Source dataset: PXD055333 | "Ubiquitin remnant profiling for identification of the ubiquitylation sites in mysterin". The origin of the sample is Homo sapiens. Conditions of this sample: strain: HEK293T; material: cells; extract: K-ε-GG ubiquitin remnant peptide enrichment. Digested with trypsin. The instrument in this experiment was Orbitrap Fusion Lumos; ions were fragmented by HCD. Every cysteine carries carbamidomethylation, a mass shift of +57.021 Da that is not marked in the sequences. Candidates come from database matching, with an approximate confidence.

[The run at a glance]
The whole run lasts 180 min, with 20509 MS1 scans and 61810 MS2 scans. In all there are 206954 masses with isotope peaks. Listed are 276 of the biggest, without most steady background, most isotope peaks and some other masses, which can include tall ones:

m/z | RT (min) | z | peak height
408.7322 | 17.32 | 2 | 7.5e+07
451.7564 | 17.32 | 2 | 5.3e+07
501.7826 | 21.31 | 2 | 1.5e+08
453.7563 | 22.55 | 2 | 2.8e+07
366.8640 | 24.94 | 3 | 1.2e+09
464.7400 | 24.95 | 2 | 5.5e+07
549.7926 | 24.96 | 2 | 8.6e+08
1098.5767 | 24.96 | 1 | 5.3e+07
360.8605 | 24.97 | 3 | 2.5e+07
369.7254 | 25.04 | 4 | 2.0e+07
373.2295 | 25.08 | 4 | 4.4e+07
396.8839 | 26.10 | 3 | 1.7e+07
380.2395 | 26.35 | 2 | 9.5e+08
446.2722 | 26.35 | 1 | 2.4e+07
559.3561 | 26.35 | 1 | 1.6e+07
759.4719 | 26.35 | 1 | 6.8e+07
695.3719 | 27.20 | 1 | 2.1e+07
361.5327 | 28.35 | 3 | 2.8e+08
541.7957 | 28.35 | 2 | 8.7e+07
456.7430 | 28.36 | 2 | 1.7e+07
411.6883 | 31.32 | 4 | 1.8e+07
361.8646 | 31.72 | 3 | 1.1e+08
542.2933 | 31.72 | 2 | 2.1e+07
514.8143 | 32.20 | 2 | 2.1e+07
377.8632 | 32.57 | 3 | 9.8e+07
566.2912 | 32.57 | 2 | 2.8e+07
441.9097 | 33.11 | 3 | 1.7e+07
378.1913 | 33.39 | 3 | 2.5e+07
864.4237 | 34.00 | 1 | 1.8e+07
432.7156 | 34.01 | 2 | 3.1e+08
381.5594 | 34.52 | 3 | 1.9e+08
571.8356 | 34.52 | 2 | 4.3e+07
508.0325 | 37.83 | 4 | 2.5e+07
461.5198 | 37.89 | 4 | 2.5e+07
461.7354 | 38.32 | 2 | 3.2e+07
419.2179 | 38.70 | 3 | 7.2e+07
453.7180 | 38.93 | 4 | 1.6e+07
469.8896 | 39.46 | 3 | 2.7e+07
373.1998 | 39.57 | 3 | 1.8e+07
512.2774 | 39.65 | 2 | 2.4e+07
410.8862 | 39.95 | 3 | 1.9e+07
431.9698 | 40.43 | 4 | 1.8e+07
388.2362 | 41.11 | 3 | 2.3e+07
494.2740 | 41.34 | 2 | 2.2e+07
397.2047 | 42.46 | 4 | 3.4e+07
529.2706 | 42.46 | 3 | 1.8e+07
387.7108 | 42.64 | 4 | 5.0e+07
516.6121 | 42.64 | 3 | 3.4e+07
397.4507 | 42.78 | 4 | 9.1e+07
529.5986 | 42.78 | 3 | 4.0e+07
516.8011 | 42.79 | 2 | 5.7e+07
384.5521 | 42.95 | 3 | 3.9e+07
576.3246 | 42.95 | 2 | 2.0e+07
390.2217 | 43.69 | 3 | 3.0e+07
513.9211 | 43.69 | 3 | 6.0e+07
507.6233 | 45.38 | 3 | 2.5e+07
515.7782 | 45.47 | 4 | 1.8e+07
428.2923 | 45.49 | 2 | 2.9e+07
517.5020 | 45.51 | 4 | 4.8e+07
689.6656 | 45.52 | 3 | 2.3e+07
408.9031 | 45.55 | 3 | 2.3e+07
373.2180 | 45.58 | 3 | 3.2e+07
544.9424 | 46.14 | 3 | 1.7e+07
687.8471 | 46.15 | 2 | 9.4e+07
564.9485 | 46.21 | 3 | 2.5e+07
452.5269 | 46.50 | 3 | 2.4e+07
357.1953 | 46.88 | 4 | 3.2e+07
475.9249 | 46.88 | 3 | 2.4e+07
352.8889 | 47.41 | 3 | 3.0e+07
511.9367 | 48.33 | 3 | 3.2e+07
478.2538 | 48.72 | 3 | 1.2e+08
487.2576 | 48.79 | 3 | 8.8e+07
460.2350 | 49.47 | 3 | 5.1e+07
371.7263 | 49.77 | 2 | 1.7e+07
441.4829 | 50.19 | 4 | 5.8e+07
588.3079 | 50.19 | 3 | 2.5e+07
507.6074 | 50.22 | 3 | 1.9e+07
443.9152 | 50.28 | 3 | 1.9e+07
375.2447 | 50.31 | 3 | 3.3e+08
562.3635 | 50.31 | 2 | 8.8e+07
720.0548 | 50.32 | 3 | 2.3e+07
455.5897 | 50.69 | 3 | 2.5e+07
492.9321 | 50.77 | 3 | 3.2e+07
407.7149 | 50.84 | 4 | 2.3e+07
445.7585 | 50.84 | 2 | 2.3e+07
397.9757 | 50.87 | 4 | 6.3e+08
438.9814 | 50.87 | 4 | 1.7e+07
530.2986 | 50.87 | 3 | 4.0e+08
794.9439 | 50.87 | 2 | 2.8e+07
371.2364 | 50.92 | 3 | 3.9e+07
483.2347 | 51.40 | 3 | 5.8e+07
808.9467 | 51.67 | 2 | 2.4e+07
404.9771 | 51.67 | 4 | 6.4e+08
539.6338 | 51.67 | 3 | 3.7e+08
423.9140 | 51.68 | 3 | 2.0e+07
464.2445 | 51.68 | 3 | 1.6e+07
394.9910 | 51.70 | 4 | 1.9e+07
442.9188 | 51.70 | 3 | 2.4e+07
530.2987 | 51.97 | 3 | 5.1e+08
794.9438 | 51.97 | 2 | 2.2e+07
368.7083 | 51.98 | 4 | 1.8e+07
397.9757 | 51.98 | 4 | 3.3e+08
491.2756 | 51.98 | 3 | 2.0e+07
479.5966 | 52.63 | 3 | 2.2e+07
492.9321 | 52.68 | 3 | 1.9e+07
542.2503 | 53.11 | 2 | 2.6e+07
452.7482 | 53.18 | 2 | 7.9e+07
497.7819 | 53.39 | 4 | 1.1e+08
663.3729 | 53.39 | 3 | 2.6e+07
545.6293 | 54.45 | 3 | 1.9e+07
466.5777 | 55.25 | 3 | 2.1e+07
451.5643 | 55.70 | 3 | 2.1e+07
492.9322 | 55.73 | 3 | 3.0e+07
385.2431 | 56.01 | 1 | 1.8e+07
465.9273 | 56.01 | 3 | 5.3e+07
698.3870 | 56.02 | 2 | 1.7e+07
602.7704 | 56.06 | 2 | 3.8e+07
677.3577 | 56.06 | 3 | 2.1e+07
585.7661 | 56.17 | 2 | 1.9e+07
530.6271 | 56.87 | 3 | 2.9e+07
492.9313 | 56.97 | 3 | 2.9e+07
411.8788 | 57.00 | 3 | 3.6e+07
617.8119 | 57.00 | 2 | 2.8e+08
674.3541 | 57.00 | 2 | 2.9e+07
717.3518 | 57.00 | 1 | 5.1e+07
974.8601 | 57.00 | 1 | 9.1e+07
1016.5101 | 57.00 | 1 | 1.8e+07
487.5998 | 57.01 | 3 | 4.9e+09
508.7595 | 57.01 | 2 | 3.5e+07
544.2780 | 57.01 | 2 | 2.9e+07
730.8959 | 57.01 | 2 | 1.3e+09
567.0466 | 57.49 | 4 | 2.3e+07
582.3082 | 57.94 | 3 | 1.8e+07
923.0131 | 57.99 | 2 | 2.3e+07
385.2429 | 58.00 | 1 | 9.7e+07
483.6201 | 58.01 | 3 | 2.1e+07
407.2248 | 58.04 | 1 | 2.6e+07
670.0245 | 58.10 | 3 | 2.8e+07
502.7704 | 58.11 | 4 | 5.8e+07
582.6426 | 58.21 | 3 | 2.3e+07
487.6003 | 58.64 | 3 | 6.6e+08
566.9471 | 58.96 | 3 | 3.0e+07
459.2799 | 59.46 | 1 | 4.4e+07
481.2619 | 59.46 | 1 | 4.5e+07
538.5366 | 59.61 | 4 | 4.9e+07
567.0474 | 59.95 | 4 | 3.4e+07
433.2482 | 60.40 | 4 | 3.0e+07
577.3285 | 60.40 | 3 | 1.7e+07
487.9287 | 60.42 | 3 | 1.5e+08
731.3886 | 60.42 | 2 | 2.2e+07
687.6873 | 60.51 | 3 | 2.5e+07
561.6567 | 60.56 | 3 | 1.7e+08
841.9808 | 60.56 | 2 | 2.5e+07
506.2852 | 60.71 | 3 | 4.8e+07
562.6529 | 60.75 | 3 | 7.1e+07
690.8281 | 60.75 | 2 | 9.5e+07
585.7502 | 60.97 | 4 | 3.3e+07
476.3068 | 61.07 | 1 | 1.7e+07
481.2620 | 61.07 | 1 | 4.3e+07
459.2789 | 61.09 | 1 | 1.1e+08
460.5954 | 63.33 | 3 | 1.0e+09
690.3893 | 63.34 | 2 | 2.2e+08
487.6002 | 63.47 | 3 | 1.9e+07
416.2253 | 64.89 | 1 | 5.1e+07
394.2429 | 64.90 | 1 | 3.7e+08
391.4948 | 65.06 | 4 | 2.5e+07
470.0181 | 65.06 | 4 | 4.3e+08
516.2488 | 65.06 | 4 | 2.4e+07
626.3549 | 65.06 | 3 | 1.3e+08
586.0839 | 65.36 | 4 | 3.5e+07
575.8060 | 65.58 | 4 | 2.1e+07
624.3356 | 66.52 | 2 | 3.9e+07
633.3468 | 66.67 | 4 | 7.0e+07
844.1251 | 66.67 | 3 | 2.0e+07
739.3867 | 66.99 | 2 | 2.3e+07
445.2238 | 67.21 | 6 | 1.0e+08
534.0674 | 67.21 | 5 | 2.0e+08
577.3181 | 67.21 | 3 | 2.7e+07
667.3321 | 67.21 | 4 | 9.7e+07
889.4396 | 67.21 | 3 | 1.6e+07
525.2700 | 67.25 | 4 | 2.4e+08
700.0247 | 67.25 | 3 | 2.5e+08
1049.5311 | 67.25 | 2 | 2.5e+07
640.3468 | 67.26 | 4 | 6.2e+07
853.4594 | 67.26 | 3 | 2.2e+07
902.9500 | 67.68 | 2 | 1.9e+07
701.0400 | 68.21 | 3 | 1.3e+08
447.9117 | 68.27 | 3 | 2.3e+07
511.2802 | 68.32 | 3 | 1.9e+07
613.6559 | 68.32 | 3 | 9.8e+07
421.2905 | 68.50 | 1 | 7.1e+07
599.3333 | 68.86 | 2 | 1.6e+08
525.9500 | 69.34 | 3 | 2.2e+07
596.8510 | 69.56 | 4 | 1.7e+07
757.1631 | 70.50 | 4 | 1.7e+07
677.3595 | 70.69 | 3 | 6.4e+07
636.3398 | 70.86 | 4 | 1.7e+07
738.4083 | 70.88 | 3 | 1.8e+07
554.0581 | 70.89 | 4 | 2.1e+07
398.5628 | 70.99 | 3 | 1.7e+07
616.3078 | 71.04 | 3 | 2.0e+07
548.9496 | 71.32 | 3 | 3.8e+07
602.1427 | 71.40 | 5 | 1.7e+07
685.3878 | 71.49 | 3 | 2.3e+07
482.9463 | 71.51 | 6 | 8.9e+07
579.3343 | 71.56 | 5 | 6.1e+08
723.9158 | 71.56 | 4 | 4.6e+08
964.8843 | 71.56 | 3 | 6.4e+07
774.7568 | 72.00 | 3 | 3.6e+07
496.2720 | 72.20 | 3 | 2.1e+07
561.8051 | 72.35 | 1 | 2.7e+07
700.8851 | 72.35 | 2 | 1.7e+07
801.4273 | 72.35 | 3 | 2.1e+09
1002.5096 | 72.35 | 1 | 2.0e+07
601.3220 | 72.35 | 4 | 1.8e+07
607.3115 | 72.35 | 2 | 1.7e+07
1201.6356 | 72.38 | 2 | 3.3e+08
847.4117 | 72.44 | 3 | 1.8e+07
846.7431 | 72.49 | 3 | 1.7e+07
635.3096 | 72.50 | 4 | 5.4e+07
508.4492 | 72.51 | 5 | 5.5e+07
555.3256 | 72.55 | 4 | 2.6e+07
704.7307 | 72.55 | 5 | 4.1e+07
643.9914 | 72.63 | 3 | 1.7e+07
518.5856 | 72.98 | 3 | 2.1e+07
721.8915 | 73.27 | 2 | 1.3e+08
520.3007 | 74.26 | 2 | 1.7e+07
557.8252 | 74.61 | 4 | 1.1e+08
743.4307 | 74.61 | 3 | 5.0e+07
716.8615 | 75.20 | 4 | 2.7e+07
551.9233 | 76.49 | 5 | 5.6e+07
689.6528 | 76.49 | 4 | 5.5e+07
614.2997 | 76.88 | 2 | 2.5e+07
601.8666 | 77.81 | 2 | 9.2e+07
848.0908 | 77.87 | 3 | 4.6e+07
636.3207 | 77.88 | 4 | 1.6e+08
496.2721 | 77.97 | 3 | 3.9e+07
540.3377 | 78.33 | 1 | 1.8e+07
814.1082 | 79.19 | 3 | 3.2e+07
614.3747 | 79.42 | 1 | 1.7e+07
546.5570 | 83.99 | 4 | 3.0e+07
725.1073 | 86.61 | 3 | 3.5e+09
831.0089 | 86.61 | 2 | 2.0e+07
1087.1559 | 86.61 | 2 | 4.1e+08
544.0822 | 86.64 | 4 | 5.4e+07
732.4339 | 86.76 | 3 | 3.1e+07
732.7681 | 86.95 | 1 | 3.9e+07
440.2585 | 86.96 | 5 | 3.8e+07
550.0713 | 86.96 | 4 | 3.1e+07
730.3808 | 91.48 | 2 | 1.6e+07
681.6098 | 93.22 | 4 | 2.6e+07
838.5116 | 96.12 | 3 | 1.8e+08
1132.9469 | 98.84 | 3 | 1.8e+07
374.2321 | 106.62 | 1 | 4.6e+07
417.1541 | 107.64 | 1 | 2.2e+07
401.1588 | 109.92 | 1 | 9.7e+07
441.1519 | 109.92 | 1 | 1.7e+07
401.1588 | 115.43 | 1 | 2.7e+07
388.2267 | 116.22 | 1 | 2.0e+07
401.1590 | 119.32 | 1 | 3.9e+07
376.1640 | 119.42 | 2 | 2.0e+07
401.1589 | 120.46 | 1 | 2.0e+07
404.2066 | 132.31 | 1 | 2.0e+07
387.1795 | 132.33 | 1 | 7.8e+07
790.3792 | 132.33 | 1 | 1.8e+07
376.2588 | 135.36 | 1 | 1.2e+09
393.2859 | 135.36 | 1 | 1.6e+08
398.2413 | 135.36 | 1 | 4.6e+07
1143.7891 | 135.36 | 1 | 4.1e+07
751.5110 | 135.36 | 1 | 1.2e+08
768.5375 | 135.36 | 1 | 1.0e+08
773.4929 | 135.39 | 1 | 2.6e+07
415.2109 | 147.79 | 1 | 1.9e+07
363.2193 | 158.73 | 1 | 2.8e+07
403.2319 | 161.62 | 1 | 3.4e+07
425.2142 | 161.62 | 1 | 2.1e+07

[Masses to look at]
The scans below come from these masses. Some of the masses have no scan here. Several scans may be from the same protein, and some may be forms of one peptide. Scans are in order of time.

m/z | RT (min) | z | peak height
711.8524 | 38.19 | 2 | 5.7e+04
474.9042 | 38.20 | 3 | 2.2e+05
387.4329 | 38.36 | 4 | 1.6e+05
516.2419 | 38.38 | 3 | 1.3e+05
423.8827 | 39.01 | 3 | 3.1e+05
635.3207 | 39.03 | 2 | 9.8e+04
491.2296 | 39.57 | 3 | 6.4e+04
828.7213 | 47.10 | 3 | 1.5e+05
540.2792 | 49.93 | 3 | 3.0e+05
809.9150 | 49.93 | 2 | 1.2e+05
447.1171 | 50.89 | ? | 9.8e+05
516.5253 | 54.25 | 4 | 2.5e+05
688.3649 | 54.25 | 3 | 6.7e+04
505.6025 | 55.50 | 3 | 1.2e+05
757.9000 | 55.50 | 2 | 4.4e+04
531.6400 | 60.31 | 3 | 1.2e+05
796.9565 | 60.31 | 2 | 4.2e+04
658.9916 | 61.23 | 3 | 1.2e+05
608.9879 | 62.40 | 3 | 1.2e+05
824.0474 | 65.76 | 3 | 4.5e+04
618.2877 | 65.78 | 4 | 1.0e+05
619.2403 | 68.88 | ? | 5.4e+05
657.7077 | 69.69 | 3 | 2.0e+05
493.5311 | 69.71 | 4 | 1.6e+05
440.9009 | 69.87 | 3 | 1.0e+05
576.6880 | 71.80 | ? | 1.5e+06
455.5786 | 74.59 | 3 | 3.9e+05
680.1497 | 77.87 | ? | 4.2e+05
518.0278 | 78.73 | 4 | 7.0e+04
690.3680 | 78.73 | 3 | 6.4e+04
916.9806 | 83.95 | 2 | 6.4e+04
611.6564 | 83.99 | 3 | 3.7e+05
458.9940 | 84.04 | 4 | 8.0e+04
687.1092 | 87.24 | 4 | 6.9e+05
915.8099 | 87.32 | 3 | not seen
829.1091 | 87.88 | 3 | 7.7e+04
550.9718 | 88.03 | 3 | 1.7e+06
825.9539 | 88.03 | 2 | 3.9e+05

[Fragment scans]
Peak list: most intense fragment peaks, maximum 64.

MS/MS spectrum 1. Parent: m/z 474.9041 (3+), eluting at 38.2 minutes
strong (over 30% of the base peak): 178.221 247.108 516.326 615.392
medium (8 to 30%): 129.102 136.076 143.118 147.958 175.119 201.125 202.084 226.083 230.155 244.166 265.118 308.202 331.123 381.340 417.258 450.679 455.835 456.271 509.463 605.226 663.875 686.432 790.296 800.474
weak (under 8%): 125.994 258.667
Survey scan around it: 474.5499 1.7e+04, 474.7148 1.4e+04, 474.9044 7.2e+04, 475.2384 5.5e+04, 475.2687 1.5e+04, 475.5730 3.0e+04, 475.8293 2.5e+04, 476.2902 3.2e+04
Matched peaks:
Imm-Y	136.076
y1+	175.119
int. SN	202.084
y3++	258.667
a2+	265.118
y4++	308.202
int. SNE	331.123
y2+	417.258
y3+	516.326
b5-H2O+	605.226
y4+	615.392
y5+	686.432
b7-H2O+	790.296
y6+	800.474
Best candidate: EYSNENAVVK(gg)R (99%)

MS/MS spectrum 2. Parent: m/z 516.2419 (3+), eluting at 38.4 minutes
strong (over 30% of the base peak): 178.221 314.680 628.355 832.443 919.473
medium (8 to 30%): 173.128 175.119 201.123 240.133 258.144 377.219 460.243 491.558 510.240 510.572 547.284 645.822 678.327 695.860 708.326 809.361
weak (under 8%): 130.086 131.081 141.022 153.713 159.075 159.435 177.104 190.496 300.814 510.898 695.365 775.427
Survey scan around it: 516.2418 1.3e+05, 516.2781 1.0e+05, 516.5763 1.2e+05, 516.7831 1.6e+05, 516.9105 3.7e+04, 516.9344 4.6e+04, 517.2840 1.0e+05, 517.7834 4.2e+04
Matched peaks:
y1+	175.119
y4+	460.243
precursor-H2O+++	510.240
precursor-NH3+++	510.572
y5+	547.284
y6+	678.327
y7+	809.361
Best candidate: QEK(gg)THMMSAVDR (90%)

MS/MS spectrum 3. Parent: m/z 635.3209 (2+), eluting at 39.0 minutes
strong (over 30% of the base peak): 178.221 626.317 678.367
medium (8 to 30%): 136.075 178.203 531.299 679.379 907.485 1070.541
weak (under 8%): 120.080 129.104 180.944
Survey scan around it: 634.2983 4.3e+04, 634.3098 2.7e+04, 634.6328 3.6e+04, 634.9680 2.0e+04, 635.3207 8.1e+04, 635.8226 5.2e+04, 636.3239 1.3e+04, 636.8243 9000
Matched peaks:
Imm-F	120.080
Imm-Y	136.075
y4+	531.299
precursor-H2O++	626.317
y5+	678.367
y7+	907.485
y8+	1070.541
Best candidate: QAYTQFGGK(gg)R (90%)

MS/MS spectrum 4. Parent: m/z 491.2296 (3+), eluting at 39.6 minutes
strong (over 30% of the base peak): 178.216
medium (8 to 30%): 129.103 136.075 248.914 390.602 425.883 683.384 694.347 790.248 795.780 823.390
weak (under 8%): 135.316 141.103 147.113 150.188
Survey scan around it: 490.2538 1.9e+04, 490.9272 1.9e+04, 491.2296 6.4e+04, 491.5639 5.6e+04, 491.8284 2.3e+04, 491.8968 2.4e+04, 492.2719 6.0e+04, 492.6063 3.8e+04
Matched peaks:
y1-H2O+	129.103
Imm-Y	136.075
y1+	147.113
y6+	694.347
y7+	823.390
Best candidate: QDYK(gg)EGEM(ox)TLK (90%)

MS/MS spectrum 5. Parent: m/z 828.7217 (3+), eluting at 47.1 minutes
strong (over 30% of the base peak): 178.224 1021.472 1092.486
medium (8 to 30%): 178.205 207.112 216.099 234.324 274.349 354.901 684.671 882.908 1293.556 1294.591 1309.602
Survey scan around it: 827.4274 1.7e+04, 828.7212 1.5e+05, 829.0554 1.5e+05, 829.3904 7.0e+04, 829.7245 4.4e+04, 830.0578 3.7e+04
Matched peaks:
a2+	207.112
y15++	882.908
y9+	1021.472
y10+	1092.486
y12+	1293.556
Best candidate: FSSQQAATK(gg)QSNASSDVEVEEK (60%)

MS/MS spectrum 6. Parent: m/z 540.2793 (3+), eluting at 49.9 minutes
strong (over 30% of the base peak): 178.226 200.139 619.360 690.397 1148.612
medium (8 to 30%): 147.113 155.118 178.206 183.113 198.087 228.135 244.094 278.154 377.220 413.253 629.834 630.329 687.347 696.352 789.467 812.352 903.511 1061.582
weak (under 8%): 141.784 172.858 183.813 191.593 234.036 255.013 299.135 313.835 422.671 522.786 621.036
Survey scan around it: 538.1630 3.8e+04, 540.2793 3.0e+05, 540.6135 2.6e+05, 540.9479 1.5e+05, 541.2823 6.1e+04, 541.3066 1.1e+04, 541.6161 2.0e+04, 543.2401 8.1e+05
Matched peaks:
y1+	147.113
a2+	200.139
b2+	228.135
int. DQ	244.094
y2+	278.154
y3+	377.220
int. VAK(gg)	413.253
y9-NH3++	522.786
y4+	619.360
y11-H2O++	629.834
y11-NH3++	630.329
y12-H2O++	687.347
y5+	690.397
y12++	696.352
y6+	789.467
b8-H2O+	812.352
y7+	903.511
y9+	1061.582
y10+	1148.612
Best candidate: NLDQSGTNVAK(gg)VMK (99%)

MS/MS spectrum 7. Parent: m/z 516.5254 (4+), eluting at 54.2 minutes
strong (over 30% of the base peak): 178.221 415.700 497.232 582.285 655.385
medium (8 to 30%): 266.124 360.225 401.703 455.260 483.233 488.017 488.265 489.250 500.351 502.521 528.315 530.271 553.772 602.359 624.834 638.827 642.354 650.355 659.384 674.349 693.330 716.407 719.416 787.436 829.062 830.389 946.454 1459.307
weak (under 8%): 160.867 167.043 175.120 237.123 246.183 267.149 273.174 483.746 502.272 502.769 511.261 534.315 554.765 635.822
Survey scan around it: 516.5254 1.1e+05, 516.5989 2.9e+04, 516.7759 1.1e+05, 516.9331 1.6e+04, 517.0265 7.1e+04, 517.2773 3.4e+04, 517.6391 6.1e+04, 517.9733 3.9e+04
Matched peaks:
y2+	246.183
b2+	266.124
y3+	360.225
b7++	415.700
b8++	497.232
b9++	553.772
b10++	582.285
y4+	602.359
b11++	638.827
b12++	674.349
b6+	693.330
y5+	716.407
y6+	787.436
b7+	830.389
Best candidate: HQAQIDHYLGLANK(gg)NVK (98%)

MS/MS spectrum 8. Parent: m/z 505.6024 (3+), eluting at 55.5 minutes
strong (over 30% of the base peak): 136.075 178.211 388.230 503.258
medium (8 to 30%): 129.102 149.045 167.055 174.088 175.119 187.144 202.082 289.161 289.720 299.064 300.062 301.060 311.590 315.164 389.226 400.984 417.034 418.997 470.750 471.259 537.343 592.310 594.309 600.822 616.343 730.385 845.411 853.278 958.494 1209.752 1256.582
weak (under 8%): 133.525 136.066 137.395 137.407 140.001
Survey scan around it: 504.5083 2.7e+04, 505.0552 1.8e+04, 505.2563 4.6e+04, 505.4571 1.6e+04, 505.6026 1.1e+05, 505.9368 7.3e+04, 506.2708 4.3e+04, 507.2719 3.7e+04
Matched peaks:
a2+	174.088
y1+	175.119
b2+	202.082
y2+	289.161
b3+	315.164
y3+	388.230
y8-H2O++	470.750
int. K(gg)ID	471.259
y4+	503.258
y9-NH3++	592.310
y9++	600.822
y5+	616.343
y6+	730.385
y7+	845.411
y8+	958.494
Best candidate: NSLK(gg)IDNLDVNR (99%)

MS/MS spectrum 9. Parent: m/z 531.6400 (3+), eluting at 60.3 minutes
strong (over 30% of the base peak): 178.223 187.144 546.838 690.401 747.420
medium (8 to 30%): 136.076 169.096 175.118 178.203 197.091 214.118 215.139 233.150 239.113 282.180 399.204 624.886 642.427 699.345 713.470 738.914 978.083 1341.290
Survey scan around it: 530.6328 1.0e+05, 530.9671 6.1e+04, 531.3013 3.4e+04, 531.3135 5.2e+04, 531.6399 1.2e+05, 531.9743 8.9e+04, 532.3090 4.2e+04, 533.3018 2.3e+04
Matched peaks:
y1+	175.118
b2-NH3+	197.091
b2+	214.118
y8++	546.838
y10++	624.886
y5+	642.427
y11++	690.401
y6+	713.470
y12-NH3++	738.914
y12++	747.420
Best candidate: VNMGVHK(gg)ALQILR (99%)

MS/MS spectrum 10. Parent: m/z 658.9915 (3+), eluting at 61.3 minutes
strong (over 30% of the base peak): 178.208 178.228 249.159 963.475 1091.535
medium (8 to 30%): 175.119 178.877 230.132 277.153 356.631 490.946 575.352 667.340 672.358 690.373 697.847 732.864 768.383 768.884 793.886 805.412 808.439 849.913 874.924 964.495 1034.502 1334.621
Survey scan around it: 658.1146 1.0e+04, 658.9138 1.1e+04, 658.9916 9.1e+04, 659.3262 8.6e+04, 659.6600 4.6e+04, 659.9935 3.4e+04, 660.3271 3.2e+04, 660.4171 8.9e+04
Matched peaks:
y1+	175.119
a2+	249.159
b2+	277.153
y5+	575.352
y12++	667.340
y6-H2O+	672.358
y6+	690.373
y13++	732.864
y14++	768.383
y14++ iso1	768.884
y7+	805.412
y15++	849.913
y9+	963.475
y10+	1034.502
y11+	1091.535
Best candidate: LYYAMK(gg)GAGTDDSTLVR (99%)

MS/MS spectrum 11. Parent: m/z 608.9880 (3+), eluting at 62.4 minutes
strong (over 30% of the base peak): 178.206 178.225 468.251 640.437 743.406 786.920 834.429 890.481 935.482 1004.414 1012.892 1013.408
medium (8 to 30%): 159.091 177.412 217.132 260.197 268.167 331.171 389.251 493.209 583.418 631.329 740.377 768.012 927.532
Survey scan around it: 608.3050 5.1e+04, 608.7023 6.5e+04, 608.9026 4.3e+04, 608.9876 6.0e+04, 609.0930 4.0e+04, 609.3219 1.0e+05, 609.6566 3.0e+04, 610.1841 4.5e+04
Matched peaks:
Imm-W	159.091
y2+	389.251
y7++	468.251
b6+	743.406
y6+	834.429
b7+	890.481
y7+	935.482
Best candidate: KLLDSWFTSTQEK(gg)K (75%); else KLLDSWFTSTQEKK(gg) (15%)

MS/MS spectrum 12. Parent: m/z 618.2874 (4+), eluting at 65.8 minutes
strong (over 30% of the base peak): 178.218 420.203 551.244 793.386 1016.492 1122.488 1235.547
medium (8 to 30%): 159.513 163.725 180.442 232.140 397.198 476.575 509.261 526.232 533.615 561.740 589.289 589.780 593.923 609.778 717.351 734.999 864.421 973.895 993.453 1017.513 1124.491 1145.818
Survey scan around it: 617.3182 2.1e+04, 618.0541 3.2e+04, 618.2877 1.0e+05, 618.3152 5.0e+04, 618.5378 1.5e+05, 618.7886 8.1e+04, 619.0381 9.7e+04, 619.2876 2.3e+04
Matched peaks:
y5++	397.198
y3+	420.203
y4+	551.244
b10++	561.740
y9-NH3++	609.778
y5+	793.386
y6+	864.421
y7+	993.453
y8+	1122.488
b11+	1235.547
Best candidate: GPNCIEHNEALLEEAK(gg)MMNR (90%)

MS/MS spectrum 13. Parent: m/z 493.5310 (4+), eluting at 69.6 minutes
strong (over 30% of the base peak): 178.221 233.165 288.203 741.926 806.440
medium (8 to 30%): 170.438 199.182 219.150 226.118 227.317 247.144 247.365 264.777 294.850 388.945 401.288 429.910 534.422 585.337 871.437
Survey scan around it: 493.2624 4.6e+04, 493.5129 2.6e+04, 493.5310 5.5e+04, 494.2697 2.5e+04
Matched peaks:
a2+	233.165
y2+	288.203
y3+	401.288
y10++	585.337
y12++	741.926
y13++	806.440
Best candidate: IFVEAK(gg)LRPSADELLR (90%)

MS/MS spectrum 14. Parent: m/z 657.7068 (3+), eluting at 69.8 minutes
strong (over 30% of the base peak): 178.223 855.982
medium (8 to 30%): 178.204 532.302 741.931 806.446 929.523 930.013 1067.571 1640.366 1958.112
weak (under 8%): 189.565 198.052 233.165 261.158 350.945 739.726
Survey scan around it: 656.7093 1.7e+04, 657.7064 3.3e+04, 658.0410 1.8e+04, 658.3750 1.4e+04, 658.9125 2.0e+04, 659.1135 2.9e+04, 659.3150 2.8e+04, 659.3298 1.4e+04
Matched peaks:
a2+	233.165
b2+	261.158
y12++	741.931
y13++	806.446
y14++	855.982
y15++	929.523
Best candidate: IFVEAK(gg)LRPSADELLR (90%)

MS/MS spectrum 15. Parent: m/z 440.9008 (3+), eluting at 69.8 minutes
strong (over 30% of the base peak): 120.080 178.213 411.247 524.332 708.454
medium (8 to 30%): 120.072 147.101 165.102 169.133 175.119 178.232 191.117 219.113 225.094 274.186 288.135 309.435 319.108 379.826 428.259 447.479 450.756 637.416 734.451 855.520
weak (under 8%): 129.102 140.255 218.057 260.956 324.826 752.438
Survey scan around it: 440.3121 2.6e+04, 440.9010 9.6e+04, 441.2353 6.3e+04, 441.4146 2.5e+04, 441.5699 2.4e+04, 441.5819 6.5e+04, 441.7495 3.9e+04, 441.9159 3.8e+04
Matched peaks:
Imm-F	120.080
y1+	175.119
int. FA-CO	191.117
int. FA	219.113
y2+	274.186
int. CGT	319.108
y3+	411.247
y7++	428.259
y4+	524.332
y5+	637.416
y6+	708.454
y7+	855.520
Best candidate: FCGTFAILHVR (99%)

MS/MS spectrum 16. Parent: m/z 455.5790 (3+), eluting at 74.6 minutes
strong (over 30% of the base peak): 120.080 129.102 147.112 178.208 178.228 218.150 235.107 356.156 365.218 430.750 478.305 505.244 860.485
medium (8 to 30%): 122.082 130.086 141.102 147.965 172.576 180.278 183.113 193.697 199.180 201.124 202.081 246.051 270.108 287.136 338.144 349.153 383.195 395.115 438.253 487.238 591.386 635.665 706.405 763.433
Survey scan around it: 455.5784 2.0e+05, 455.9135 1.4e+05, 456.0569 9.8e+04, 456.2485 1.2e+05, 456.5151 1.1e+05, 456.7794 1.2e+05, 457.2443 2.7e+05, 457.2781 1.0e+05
Matched peaks:
Imm-F	120.080
y1-H2O+	129.102
y1-NH3+	130.086
y1+	147.112
y3++	183.113
y2-NH3+	201.124
y2+	218.150
a2+	235.107
int. PGD	270.108
y3+	365.218
int. PGDL	383.195
y8++	430.750
y4+	478.305
b3-H2O+	487.238
b3+	505.244
y5+	591.386
y6+	706.405
y7+	763.433
y8+	860.485
Best candidate: DFK(gg)PGDLIFAK (99%)

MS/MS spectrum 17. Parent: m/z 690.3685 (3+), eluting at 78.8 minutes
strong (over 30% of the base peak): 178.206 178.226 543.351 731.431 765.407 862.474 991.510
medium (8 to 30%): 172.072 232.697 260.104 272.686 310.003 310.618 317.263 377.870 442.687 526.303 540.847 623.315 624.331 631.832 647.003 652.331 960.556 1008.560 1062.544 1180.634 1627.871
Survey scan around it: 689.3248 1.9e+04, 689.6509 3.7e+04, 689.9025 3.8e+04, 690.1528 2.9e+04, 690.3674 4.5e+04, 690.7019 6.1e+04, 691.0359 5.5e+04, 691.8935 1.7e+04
Matched peaks:
b2+	172.072
y5+	543.351
a6+	624.331
b6+	652.331
y7+	731.431
b7+	765.407
y8+	862.474
y9+	991.510
y10+	1062.544
Best candidate: GNLMHVLK(gg)AEMSTPLSVK (90%)

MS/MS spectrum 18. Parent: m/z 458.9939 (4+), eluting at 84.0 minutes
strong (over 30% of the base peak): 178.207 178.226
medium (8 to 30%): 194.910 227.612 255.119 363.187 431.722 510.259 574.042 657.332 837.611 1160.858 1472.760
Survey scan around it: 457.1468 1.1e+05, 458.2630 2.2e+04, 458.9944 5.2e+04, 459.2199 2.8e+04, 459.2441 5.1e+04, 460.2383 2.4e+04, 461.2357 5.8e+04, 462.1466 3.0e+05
Matched peaks:
y3+	363.187
y4+	510.259
y5+	657.332
Best candidate: NIHK(gg)LLDEVFFSEK (60%)

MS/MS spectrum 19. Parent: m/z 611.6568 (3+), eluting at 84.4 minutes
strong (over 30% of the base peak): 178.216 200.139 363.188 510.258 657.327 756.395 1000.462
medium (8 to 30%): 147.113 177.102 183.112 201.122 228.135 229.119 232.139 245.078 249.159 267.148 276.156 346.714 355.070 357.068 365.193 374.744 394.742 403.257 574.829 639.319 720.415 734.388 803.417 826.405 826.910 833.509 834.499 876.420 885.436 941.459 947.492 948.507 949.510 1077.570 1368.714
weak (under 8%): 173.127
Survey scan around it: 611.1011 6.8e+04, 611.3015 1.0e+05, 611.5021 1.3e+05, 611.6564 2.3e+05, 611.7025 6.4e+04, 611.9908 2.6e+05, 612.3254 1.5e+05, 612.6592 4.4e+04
Matched peaks:
y1+	147.113
a2+	200.139
int. LD-CO	201.122
b2+	228.135
int. LD	229.119
int. DE	245.078
y2+	276.156
y3+	363.188
b3+	365.193
y4+	510.258
y5-H2O+	639.319
y5+	657.327
b5+	720.415
y6+	756.395
y12++	803.417
b6+	833.509
y7+	885.436
y8+	1000.462
b8+	1077.570
Best candidate: NIHK(gg)LLDEVFFSEK (99%)

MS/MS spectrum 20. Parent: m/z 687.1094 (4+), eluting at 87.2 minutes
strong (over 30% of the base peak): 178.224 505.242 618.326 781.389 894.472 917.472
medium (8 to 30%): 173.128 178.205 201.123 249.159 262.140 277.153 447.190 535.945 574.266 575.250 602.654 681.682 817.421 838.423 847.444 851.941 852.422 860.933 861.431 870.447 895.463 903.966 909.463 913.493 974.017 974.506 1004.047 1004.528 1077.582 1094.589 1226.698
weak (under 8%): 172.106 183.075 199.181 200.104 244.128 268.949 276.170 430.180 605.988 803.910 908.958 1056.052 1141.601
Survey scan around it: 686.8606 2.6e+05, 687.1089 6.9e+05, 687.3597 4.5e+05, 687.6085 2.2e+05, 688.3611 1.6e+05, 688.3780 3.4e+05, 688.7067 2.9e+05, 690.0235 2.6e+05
Matched peaks:
a2+	172.106
int. SL-CO	173.128
b2-NH3+	183.075
b2+	200.104
int. SL	201.123
y2-H2O+	244.128
int. LY-CO	249.159
y2+	262.140
int. LY	277.153
b4-NH3+	447.190
y4+	505.242
b5-H2O+	574.266
b5-NH3+	575.250
y5+	618.326
y6+	781.389
b14-H2O++	817.421
b15-H2O++	860.933
b15-NH3++	861.431
y7+	894.472
b16-H2O++	917.472
b17-H2O++	974.017
b17-NH3++	974.506
y17++	1004.047
b18-NH3++	1056.052
y18++	1077.582
y9+	1094.589
y19++	1141.601
Best candidate: QAYTQFGGK(gg)RPFGVSLLYIGWDK (90%)

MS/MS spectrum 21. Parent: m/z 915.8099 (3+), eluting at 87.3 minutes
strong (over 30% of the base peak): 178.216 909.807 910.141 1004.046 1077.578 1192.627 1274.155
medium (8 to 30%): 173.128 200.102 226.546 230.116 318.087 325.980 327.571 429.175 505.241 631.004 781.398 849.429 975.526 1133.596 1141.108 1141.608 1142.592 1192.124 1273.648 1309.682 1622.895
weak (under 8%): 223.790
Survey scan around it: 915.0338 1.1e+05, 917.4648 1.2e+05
Same neutral mass as scan 20, at another charge and at about the same time. Shared peaks include that scan's b2+, y4+, y6+, y17++, y18++ and y19++.
Matched peaks:
b2+	200.102
int. TQ	230.116
y4+	505.241
y6+	781.398
precursor-H2O+++	909.807
precursor-NH3+++	910.141
y16++	975.526
y17++	1004.046
y18++	1077.578
b20-NH3++	1141.108
y19++	1141.608
y20++	1192.124
y20++ iso1	1192.627
y21++	1273.648
Best candidate: QAYTQFGGK(gg)RPFGVSLLYIGWDK (90%)

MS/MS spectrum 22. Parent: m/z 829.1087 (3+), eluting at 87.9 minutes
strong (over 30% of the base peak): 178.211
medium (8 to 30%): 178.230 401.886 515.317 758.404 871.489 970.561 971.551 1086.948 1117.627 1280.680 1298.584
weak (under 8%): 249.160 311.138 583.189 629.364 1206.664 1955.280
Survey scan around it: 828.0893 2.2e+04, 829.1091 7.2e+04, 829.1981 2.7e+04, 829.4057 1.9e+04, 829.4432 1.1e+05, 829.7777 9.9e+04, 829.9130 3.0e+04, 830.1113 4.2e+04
Matched peaks:
a2+	249.160
int. YF	311.138
y5+	515.317
y6+	629.364
y7+	758.404
y8+	871.489
y9+	970.561
y10+	1117.627
y11+	1280.680
Best candidate: LYGK(gg)SPLFGQYFVLENPGTIK (90%)

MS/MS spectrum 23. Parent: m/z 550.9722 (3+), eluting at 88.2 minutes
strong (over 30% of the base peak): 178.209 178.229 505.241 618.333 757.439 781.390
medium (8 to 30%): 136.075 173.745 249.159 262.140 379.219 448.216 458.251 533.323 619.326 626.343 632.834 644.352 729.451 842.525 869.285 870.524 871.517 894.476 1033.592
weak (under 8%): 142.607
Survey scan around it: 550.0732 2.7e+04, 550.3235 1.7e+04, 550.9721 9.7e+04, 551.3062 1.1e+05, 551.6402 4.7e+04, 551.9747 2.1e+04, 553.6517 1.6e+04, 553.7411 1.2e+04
Against scan 20, the neutral mass is about 1094.51 Da lighter. Recurring here: scan 20's y2+, y4+, y5+, y6+ and y7+.
Matched peaks:
Imm-Y	136.075
y2+	262.140
b7++	379.219
y3+	448.216
b4+	458.251
y4+	505.241
y5+	618.333
b6-H2O+	626.343
b6+	644.352
b7+	757.439
y6+	781.390
a8+	842.525
b8+	870.524
y7+	894.476
b9+	1033.592
Best candidate: RPFGVSLLYIGWDK (99%)

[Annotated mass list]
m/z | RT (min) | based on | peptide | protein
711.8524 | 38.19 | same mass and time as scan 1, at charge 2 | EYSNENAVVK(gg)R | RIPK1
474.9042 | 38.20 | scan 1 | EYSNENAVVK(gg)R | RIPK1
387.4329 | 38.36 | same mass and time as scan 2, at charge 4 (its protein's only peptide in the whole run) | QEK(gg)THMMSAVDR | PTPRU (rests on one peptide)
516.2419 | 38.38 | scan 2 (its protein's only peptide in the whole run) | QEK(gg)THMMSAVDR | PTPRU (rests on one peptide)
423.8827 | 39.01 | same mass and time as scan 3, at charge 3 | QAYTQFGGK(gg)R | PSMA4
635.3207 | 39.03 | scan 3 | QAYTQFGGK(gg)R | PSMA4
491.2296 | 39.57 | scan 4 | QDYK(gg)EGEM(ox)TLK | PSMA4
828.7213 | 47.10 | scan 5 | FSSQQAATK(gg)QSNASSDVEVEEK (uncertain) | PSIP1, if the peptide is right
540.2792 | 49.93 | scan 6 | NLDQSGTNVAK(gg)VMK | APOL2
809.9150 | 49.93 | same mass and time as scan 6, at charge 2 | NLDQSGTNVAK(gg)VMK | APOL2
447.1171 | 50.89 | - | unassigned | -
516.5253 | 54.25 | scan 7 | HQAQIDHYLGLANK(gg)NVK | RTN4 (or a close relative)
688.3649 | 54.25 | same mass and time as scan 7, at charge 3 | HQAQIDHYLGLANK(gg)NVK | RTN4 (or a close relative)
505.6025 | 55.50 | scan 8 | NSLK(gg)IDNLDVNR | PSIP1
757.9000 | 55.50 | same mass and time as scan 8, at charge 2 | NSLK(gg)IDNLDVNR | PSIP1
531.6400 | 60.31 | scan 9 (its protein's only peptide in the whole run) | VNMGVHK(gg)ALQILR | FAM91A1 (rests on one peptide)
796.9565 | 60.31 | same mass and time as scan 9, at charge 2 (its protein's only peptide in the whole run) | VNMGVHK(gg)ALQILR | FAM91A1 (rests on one peptide)
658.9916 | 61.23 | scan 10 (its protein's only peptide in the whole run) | LYYAMK(gg)GAGTDDSTLVR | ANXA7 (rests on one peptide)
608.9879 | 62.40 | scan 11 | KLLDSWFTSTQEK(gg)K (site uncertain) | JAGN1
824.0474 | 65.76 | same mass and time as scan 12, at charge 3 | GPNCIEHNEALLEEAK(gg)MMNR | RIPK1
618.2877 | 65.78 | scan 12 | GPNCIEHNEALLEEAK(gg)MMNR | RIPK1
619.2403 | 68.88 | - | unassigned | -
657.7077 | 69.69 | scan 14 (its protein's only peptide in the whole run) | IFVEAK(gg)LRPSADELLR | MAP3K2 (rests on one peptide)
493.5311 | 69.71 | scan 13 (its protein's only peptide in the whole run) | IFVEAK(gg)LRPSADELLR | MAP3K2 (rests on one peptide)
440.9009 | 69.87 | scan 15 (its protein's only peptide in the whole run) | FCGTFAILHVR | PGM2L1 (rests on one peptide)
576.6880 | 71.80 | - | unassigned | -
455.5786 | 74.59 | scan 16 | DFK(gg)PGDLIFAK | PSIP1
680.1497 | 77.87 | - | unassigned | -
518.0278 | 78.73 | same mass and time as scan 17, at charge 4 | GNLMHVLK(gg)AEMSTPLSVK | RIPK1
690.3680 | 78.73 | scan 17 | GNLMHVLK(gg)AEMSTPLSVK | RIPK1
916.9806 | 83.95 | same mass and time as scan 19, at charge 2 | NIHK(gg)LLDEVFFSEK | PSMA4
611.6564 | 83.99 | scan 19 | NIHK(gg)LLDEVFFSEK | PSMA4
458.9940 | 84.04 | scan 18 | NIHK(gg)LLDEVFFSEK (uncertain) | PSMA4, if the peptide is right
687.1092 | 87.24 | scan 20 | QAYTQFGGK(gg)RPFGVSLLYIGWDK | PSMA4
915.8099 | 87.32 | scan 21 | QAYTQFGGK(gg)RPFGVSLLYIGWDK | PSMA4
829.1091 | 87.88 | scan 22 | LYGK(gg)SPLFGQYFVLENPGTIK | MTARC1
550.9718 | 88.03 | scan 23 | RPFGVSLLYIGWDK | PSMA4
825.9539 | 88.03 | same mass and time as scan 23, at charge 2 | RPFGVSLLYIGWDK | PSMA4

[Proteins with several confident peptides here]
- Scans 1, 12 and 17: 3 peptides of Receptor-interacting serine/threonine-protein kinase 1 (RIPK1, Q13546). These scans cover residues 50-69, 98-115 and 307-317 of its 671 residues.
- Scans 3, 4, 19, 20, 21 and 23: 5 peptides of Proteasome subunit alpha type-4 (PSMA4, P25789). These scans cover residues 51-64, 119-141 and 177-187 of its 261 residues. Scan 18 may belong here too.
- Scans 8 and 16: 2 peptides of PC4 and SFRS1-interacting protein (PSIP1, O75475). These scans cover residues 4-14 and 361-372 of its 530 residues. Scan 5 may belong here too.